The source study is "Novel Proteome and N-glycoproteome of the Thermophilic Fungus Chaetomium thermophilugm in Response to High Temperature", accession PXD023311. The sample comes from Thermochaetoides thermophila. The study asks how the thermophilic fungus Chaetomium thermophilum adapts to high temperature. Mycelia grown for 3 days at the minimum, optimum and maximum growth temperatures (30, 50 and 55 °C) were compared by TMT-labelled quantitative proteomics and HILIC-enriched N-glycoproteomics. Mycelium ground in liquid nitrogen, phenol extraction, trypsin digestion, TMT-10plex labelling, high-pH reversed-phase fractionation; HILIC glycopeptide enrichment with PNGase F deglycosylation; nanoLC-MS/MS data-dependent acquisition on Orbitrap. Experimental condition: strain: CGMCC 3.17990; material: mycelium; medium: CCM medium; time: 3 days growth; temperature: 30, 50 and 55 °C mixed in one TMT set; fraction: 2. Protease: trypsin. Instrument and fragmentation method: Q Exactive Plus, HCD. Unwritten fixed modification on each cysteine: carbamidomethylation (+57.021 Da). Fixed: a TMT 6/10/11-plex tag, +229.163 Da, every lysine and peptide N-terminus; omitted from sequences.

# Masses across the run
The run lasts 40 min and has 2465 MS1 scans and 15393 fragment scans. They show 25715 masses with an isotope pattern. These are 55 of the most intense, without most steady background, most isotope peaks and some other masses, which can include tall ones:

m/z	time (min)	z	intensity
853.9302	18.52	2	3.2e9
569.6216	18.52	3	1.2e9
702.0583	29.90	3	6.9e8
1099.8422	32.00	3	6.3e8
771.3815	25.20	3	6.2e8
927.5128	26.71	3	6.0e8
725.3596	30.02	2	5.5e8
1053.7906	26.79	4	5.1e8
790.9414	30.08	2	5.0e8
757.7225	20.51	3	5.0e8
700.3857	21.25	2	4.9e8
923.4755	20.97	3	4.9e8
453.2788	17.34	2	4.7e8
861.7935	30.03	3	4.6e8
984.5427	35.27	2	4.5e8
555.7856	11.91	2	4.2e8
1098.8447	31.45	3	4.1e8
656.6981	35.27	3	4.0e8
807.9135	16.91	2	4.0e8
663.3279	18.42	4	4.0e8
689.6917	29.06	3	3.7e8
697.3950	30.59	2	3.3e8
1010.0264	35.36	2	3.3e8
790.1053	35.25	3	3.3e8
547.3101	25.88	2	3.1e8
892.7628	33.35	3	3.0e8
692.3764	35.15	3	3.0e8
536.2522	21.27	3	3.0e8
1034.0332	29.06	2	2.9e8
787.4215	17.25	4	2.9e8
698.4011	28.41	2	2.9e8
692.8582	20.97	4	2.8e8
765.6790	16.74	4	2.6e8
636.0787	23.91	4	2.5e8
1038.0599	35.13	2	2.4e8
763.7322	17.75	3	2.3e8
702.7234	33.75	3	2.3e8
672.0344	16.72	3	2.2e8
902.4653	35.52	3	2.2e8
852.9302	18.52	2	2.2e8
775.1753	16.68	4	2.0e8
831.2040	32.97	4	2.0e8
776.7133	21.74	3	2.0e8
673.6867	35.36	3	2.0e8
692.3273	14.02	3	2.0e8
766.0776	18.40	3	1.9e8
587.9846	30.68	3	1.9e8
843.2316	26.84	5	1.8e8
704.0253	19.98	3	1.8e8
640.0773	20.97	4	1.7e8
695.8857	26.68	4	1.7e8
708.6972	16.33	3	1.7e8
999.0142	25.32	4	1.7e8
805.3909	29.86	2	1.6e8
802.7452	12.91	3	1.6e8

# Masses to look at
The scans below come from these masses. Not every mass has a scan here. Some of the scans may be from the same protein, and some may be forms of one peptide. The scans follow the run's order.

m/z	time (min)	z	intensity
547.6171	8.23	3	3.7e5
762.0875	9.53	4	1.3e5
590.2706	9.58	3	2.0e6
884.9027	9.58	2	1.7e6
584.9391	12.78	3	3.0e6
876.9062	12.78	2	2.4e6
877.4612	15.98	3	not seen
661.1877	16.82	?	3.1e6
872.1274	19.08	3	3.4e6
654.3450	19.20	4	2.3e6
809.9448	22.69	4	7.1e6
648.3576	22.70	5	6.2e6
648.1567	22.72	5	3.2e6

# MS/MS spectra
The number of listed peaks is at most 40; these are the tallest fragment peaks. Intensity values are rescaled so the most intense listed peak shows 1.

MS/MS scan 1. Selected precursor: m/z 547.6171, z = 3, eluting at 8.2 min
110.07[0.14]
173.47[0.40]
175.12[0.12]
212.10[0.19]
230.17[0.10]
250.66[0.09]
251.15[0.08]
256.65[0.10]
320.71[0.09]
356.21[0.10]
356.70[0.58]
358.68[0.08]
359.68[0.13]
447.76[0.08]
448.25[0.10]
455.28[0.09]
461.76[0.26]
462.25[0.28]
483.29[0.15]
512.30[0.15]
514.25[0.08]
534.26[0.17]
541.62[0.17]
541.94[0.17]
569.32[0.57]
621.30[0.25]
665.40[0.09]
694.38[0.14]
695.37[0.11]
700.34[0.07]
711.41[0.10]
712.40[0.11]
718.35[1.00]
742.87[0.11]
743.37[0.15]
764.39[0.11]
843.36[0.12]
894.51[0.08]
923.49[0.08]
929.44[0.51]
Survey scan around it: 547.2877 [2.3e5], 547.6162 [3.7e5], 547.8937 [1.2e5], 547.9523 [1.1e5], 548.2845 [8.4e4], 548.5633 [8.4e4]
Possible sequences:
1. RNPN[Deamidated]PNPSGSTGGR | probable
Source protein: 2,4-dienoyl-CoA reductase [(3E)-enoyl-CoA-producing] (CTHT_0030520, G0S3T0, Chaetomium thermophilum)
Explained peaks: 175.12 [y1]; 212.10 [internal NP]; 230.17 [tag ion]; 250.66 [b2++]; 356.70 [b4++]; 359.68 [y8++]; 462.25 [b6++]; 483.29 [b2-NH3]; 534.26 [y6]; 541.62 [precursor-H2O+++]; 541.94 [precursor-NH3+++]; 621.30 [y7]; 694.38 [b4-H2O]; 695.37 [b4-NH3]; 700.34 [y8-H2O]; 718.35 [y8]; 923.49 [b6]; 929.44 [y10]

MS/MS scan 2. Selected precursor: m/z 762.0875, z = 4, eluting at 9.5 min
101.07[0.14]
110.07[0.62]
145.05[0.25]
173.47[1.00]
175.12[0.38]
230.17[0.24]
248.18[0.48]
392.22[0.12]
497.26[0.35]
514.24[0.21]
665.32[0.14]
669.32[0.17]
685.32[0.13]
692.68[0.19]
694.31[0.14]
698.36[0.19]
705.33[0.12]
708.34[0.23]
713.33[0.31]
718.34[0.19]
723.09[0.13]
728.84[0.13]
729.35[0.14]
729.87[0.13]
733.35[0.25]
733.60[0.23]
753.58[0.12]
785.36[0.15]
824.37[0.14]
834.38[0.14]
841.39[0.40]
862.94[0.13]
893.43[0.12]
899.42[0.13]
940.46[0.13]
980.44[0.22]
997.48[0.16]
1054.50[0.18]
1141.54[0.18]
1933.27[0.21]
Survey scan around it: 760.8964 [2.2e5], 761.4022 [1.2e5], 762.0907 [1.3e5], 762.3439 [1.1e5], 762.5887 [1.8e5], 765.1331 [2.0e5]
Possible sequences:
1. M[Oxidation]NVGDHQSTM[Oxidation]AGGNENSGGVQTDHQGR | probable
Source protein: Uncharacterized protein (CTHT_0032270, G0S553, Chaetomium thermophilum)
Explained peaks: 101.07 [imm Q]; 110.07 [imm H]; 175.12 [y1]; 230.17 [tag ion]; 497.26 [y4]; 514.24 [b7++]; 713.33 [y6]; 824.37 [y7-NH3]; 841.39 [y7]; 899.42 [b6]; 940.46 [y8]; 997.48 [y9]; 1054.50 [y10]; 1141.54 [y11]

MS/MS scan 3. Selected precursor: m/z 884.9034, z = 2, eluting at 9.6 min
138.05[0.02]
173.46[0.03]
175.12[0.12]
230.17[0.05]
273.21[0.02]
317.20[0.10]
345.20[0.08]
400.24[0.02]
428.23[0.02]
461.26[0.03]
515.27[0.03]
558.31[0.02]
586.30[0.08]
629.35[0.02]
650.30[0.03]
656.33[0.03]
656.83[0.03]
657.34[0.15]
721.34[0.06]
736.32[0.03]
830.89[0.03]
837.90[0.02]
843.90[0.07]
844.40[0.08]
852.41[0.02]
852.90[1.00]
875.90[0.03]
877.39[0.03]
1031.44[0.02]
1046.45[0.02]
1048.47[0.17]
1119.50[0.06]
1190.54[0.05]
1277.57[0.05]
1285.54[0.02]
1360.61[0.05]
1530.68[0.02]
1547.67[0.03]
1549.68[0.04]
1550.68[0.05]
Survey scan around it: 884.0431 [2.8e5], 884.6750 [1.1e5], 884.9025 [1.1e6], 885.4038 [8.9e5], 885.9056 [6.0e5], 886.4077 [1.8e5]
Possible sequences:
1. DM[Oxidation]SAAPSQGASGSSDR | probable
Source protein: C3H1-type domain-containing protein (CTHT_0009160, G0S088, Chaetomium thermophilum)
Explained peaks: 175.12 [y1]; 230.17 [tag ion]; 317.20 [a1]; 345.20 [b1]; 428.23 [b2-CH4SO]; 515.27 [b3-CH4SO]; 586.30 [b4-CH4SO]; 650.30 [b4]; 657.34 [b5-CH4SO]; 721.34 [b5]; 736.32 [y8]; 852.90 [precursor-CH4SO++]; 875.90 [precursor-H2O++]; 1031.44 [y11-NH3]; 1048.47 [y11]; 1119.50 [y12]; 1190.54 [y13]; 1277.57 [y14]; 1360.61 [y15-CH4SO]; 1530.68 [b15-CH4SO]

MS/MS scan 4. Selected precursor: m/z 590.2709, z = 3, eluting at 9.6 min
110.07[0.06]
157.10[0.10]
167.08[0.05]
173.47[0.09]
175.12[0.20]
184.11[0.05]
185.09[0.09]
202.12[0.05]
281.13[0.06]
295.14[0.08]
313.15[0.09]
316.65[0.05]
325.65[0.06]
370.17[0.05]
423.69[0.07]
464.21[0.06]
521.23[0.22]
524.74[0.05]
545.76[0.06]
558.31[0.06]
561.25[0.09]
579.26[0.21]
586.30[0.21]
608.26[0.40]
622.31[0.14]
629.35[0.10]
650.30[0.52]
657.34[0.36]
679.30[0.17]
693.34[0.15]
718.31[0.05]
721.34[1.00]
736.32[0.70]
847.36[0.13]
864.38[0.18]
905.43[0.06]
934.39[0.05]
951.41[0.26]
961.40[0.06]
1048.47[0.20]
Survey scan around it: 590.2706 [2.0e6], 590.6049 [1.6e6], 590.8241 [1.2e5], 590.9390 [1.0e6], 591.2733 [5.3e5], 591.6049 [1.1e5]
Same neutral mass as scan 3, in a different charge state and at about the same time. Recurring here: scan 3's b4, b5, y1, y8 and y11.
Possible sequences:
1. DM[Oxidation]SAAPSQGASGSSDR | confident
Source protein: C3H1-type domain-containing protein (CTHT_0009160, G0S088, Chaetomium thermophilum)
Explained peaks: 157.10 [internal PS-CO]; 167.08 [internal PS-H2O]; 175.12 [y1]; 185.09 [internal PS]; 295.14 [internal PSQ-H2O]; 313.15 [internal PSQ]; 370.17 [internal PSQG]; 423.69 [y9-H2O++]; 464.21 [y4]; 521.23 [y5]; 524.74 [y11++]; 561.25 [b3-H2O]; 579.26 [b3]; 586.30 [b4-CH4SO]; 608.26 [y6]; 622.31 [a4]; 650.30 [b4]; 657.34 [b5-CH4SO]; 679.30 [y7]; 693.34 [a5]; 718.31 [y8-H2O]; 721.34 [b5]; 736.32 [y8]; 847.36 [y9-NH3]; 864.38 [y9]; 905.43 [b7]; 934.39 [y10-NH3]; 951.41 [y10]; 1048.47 [y11]

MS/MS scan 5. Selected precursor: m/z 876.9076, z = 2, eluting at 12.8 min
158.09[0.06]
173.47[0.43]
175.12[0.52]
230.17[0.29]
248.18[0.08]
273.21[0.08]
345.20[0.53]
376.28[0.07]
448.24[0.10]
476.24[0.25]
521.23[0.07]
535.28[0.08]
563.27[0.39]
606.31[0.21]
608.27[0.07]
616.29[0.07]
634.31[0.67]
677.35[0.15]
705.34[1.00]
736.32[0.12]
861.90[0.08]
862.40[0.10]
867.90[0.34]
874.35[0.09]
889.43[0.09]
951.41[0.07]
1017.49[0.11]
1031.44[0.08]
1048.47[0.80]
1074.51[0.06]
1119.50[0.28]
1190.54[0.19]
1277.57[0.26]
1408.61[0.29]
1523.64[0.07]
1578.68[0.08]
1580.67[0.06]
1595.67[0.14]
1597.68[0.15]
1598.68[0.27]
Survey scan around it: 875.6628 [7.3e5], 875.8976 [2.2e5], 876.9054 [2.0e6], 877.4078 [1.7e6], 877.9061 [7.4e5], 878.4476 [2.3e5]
Compared with scan 4, the neutral mass is about 15.99 Da lighter. The peaks in common include that scan's y1, y5, y6, y8, y10 and y11. Shifted by that mass: that scan's b3 to 563.27, b4 to 634.31, b5 to 705.34, b7 to 889.43.
Possible sequences:
1. DMSAAPSQGASGSSDR | confident
Source protein: C3H1-type domain-containing protein (CTHT_0009160, G0S088, Chaetomium thermophilum)
Explained peaks: 158.09 [y1-NH3]; 175.12 [y1]; 230.17 [tag ion]; 345.20 [b1]; 448.24 [a2]; 476.24 [b2]; 521.23 [y5]; 535.28 [a3]; 563.27 [b3]; 606.31 [a4]; 608.27 [y6]; 616.29 [b4-H2O]; 634.31 [b4]; 677.35 [a5]; 705.34 [b5]; 736.32 [y8]; 867.90 [precursor-H2O++]; 889.43 [b7]; 951.41 [y10]; 1017.49 [b8]; 1031.44 [y11-NH3]; 1048.47 [y11]; 1074.51 [b9]; 1119.50 [y12]; 1190.54 [y13]; 1277.57 [y14]; 1408.61 [y15]; 1578.68 [b15]

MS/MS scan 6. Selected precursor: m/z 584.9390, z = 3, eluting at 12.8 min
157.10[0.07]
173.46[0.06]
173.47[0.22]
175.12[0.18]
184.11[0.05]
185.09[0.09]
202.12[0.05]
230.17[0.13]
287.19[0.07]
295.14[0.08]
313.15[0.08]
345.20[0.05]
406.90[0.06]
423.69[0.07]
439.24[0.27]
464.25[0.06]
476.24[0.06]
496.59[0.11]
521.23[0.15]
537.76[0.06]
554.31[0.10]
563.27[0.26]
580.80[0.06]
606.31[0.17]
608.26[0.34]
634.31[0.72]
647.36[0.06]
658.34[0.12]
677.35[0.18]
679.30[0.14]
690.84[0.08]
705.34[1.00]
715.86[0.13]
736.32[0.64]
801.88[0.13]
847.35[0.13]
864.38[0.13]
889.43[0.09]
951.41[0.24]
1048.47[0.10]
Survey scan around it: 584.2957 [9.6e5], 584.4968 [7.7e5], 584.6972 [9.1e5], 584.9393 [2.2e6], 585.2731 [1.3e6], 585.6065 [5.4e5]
Same neutral mass as scan 5, in a different charge state and at about the same time. The peaks in common include that scan's b5, b7, y1, y5, y6, y8, y10 and y11.
Possible sequences:
1. DMSAAPSQGASGSSDR | confident
Source protein: C3H1-type domain-containing protein (CTHT_0009160, G0S088, Chaetomium thermophilum)
Explained peaks: 157.10 [internal PS-CO]; 175.12 [y1]; 185.09 [internal PS]; 230.17 [tag ion]; 295.14 [internal PSQ-H2O]; 313.15 [internal PSQ]; 345.20 [b1]; 423.69 [y9-H2O++]; 476.24 [b2]; 521.23 [y5]; 563.27 [b3]; 606.31 [a4]; 608.26 [y6]; 634.31 [b4]; 677.35 [a5]; 679.30 [y7]; 705.34 [b5]; 736.32 [y8]; 847.35 [y9-NH3]; 864.38 [y9]; 889.43 [b7]; 951.41 [y10]; 1048.47 [y11]

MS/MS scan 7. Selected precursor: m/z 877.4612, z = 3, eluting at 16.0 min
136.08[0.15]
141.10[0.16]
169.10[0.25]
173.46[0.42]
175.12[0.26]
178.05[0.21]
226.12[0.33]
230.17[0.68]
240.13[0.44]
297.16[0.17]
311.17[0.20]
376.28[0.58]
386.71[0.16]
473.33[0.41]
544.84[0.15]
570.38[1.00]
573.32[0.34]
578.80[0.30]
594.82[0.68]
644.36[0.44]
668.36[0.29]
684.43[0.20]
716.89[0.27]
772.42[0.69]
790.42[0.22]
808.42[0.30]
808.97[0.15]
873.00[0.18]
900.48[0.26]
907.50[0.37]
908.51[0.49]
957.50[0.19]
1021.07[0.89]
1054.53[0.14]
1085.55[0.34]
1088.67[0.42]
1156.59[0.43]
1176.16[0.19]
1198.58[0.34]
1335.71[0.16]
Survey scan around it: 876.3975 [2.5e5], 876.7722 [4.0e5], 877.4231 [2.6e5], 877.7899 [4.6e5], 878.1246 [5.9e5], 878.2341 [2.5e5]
Possible sequences:
1. TSTSTTVM[Oxidation]SGPPPAGSNQNPPK | probable
Source protein: Uncharacterized protein (CTHT_0011520, G0S0W9, Chaetomium thermophilum)
Explained peaks: 226.12 [internal PAG]; 230.17 [tag ion]; 376.28 [y1]; 473.33 [y2]; 570.38 [y3]; 668.36 [y11++]; 684.43 [y4]; 716.89 [y12++]; 790.42 [b6-H2O]; 808.42 [b6]; 907.50 [b7]; 1054.53 [b8]; 1198.58 [b10]; 1335.71 [y11]

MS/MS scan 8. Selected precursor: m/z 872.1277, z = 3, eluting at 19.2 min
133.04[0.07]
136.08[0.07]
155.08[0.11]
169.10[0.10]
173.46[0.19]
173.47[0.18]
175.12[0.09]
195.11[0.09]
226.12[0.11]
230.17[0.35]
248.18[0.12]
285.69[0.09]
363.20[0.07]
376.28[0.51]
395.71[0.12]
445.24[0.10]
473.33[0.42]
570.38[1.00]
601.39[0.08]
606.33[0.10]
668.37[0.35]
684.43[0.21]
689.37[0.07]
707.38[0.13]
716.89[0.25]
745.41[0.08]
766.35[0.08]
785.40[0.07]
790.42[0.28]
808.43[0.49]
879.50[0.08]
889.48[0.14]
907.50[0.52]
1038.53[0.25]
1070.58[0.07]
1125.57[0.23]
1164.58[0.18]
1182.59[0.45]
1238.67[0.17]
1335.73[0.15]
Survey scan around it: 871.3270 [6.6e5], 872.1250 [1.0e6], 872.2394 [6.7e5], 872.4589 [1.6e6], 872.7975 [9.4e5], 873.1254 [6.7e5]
Against scan 7, this peptide measures about 16.00 Da lighter. The peaks in common include scan 7's b7, y1, y2, y3, y4, y11, y11++ and y12++. Moved by the same mass: that scan's b8 to 1038.53, b10 to 1182.59.
Possible sequences:
1. TSTSTTVMSGPPPAGSNQNPPK | confident
Source protein: Uncharacterized protein (CTHT_0011520, G0S0W9, Chaetomium thermophilum)
Explained peaks: 155.08 [internal GP]; 169.10 [internal PA]; 195.11 [internal PP]; 226.12 [internal PAG]; 230.17 [tag ion]; 285.69 [y3++]; 363.20 [internal PPPA]; 376.28 [y1]; 473.33 [y2]; 570.38 [y3]; 606.33 [b4]; 668.37 [y11++]; 684.43 [y4]; 689.37 [b5-H2O]; 707.38 [b5]; 716.89 [y12++]; 745.41 [y13++]; 790.42 [b6-H2O]; 808.43 [b6]; 879.50 [a7]; 889.48 [b7-H2O]; 907.50 [b7]; 1038.53 [b8]; 1070.58 [y8]; 1125.57 [b9]; 1164.58 [b10-H2O]; 1182.59 [b10]; 1238.67 [y10]; 1335.73 [y11]

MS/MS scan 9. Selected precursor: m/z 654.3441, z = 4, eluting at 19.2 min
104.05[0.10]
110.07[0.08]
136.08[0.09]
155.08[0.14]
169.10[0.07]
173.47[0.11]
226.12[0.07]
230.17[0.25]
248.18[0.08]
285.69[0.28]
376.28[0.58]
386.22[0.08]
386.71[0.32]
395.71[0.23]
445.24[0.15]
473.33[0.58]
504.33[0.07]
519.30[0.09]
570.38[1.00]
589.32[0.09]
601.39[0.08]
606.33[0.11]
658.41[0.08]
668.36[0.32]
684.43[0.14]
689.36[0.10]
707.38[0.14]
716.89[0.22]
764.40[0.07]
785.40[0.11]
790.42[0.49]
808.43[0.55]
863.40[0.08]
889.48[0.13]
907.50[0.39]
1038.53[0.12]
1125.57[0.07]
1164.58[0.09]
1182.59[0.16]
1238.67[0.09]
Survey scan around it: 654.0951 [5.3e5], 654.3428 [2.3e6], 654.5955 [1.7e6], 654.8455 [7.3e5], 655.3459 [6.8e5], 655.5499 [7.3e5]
The same neutral mass as scan 8, in a different charge state and at about the same time. Shared peaks include scan 8's y1, y2, y3, y3++, y4, y10, y11++ and y12++.
Possible sequences:
1. TSTSTTVMSGPPPAGSNQNPPK | confident
Source protein: Uncharacterized protein (CTHT_0011520, G0S0W9, Chaetomium thermophilum)
Explained peaks: 104.05 [imm M]; 155.08 [internal GP]; 169.10 [internal PA]; 226.12 [internal PAG]; 230.17 [tag ion]; 285.69 [y3++]; 376.28 [y1]; 473.33 [y2]; 519.30 [b3]; 570.38 [y3]; 606.33 [b4]; 668.36 [y11++]; 684.43 [y4]; 689.36 [b5-H2O]; 707.38 [b5]; 716.89 [y12++]; 790.42 [b6-H2O]; 808.43 [b6]; 889.48 [b7-H2O]; 907.50 [b7]; 1038.53 [b8]; 1125.57 [b9]; 1164.58 [b10-H2O]; 1182.59 [b10]; 1238.67 [y10]

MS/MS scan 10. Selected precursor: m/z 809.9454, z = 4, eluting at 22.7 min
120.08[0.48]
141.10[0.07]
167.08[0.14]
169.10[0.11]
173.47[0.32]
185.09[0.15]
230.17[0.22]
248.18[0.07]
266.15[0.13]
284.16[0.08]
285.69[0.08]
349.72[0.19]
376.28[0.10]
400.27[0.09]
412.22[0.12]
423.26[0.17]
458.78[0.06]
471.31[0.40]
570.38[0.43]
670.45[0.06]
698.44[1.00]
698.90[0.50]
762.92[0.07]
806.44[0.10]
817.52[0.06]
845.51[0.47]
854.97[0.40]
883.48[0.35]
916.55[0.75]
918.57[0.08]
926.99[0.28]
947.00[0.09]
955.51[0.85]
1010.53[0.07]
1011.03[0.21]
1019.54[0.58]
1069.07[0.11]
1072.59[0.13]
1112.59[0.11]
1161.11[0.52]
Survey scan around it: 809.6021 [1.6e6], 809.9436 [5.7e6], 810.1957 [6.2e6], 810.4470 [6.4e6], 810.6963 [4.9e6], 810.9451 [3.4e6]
Possible sequences:
1. AVAVQFAPSVQGSGPSQPARPQQQSQK | confident
Source protein: Uncharacterized protein (CTHT_0011520, G0S0W9, Chaetomium thermophilum)
Explained peaks: 120.08 [imm F]; 141.10 [internal AP-CO]; 167.08 [internal PS-H2O]; 169.10 [internal AP]; 185.09 [internal PS]; 230.17 [tag ion]; 266.15 [internal PSV-H2O]; 284.16 [internal PSV]; 376.28 [y1]; 400.27 [b2]; 412.22 [internal PSVQ]; 471.31 [b3]; 570.38 [b4]; 670.45 [a5]; 698.44 [b5]; 698.90 [y10++]; 762.92 [y11++]; 806.44 [y12++]; 845.51 [b6]; 854.97 [y13++]; 883.48 [y14++]; 916.55 [b7]; 926.99 [y15++]; 947.00 [y16-NH3++]; 955.51 [y16++]; 1010.53 [y17-H2O++]; 1011.03 [y17-NH3++]; 1019.54 [y17++]; 1069.07 [y18++]; 1072.59 [y7]; 1112.59 [y19++]; 1161.11 [y20++]

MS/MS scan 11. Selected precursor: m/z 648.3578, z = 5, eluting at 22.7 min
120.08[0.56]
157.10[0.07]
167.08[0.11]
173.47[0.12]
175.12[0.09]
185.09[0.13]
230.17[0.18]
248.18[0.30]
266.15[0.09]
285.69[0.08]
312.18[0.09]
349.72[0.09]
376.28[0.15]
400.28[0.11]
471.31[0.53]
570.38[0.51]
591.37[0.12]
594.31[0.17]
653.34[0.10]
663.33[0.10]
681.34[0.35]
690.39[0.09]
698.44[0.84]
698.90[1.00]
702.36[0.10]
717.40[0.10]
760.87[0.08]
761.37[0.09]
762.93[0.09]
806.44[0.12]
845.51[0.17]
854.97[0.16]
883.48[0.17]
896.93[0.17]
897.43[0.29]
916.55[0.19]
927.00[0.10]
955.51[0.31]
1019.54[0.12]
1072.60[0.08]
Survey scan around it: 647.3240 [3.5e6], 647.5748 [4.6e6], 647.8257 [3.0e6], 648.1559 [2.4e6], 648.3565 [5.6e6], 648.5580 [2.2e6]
Possible sequences:
1. AVAVQFAPSVQGSGPSQPARPQQQSQK at M+1 | confident
Source protein: Uncharacterized protein (CTHT_0011520, G0S0W9, Chaetomium thermophilum)
Explained peaks: 120.08 [imm F]; 157.10 [internal PS-CO]; 167.08 [internal PS-H2O]; 185.09 [internal PS]; 230.17 [tag ion]; 376.28 [y1]; 400.28 [b2]; 471.31 [b3]; 570.38 [b4]; 591.37 [y3]; 690.39 [y10-NH3++]; 698.44 [b5]; 698.90 [y10++]; 762.93 [y11++]; 806.44 [y12++]; 845.51 [b6]; 854.97 [y13++]; 883.48 [y14++]; 916.55 [b7]; 927.00 [y15++]; 955.51 [y16++]; 1019.54 [y17++]; 1072.60 [y7]

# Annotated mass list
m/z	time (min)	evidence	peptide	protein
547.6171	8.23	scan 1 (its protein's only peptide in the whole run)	RNPN[Deamidated]PNPSGSTGGR	2,4-dienoyl-CoA reductase [(3E)-enoyl-CoA-producing] (G0S3T0) (rests on one peptide)
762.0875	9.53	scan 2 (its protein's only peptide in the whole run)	M[Oxidation]NVGDHQSTM[Oxidation]AGGNENSGGVQTDHQGR	Uncharacterized protein (G0S553) (rests on one peptide)
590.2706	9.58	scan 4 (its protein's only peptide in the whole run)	DM[Oxidation]SAAPSQGASGSSDR	C3H1-type domain-containing protein (G0S088) (rests on one peptide)
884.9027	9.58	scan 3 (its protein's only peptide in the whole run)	DM[Oxidation]SAAPSQGASGSSDR	C3H1-type domain-containing protein (G0S088) (rests on one peptide)
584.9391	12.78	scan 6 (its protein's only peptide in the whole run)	DMSAAPSQGASGSSDR	C3H1-type domain-containing protein (G0S088) (rests on one peptide)
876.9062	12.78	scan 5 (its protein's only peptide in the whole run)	DMSAAPSQGASGSSDR	C3H1-type domain-containing protein (G0S088) (rests on one peptide)
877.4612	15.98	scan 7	TSTSTTVM[Oxidation]SGPPPAGSNQNPPK	Uncharacterized protein (G0S0W9)
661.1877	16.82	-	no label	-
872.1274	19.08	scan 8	TSTSTTVMSGPPPAGSNQNPPK	Uncharacterized protein (G0S0W9)
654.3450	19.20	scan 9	TSTSTTVMSGPPPAGSNQNPPK	Uncharacterized protein (G0S0W9)
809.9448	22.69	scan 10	AVAVQFAPSVQGSGPSQPARPQQQSQK	Uncharacterized protein (G0S0W9)
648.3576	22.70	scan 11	AVAVQFAPSVQGSGPSQPARPQQQSQK at M+1	Uncharacterized protein (G0S0W9)
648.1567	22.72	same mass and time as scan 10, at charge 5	AVAVQFAPSVQGSGPSQPARPQQQSQK	Uncharacterized protein (G0S0W9)

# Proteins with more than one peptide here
- Scans 7, 8, 9, 10 and 11: 2 peptides of Uncharacterized protein (CTHT_0011520, G0S0W9, Chaetomium thermophilum). These scans cover residues 560-581 and 1361-1387 of its 1990 residues.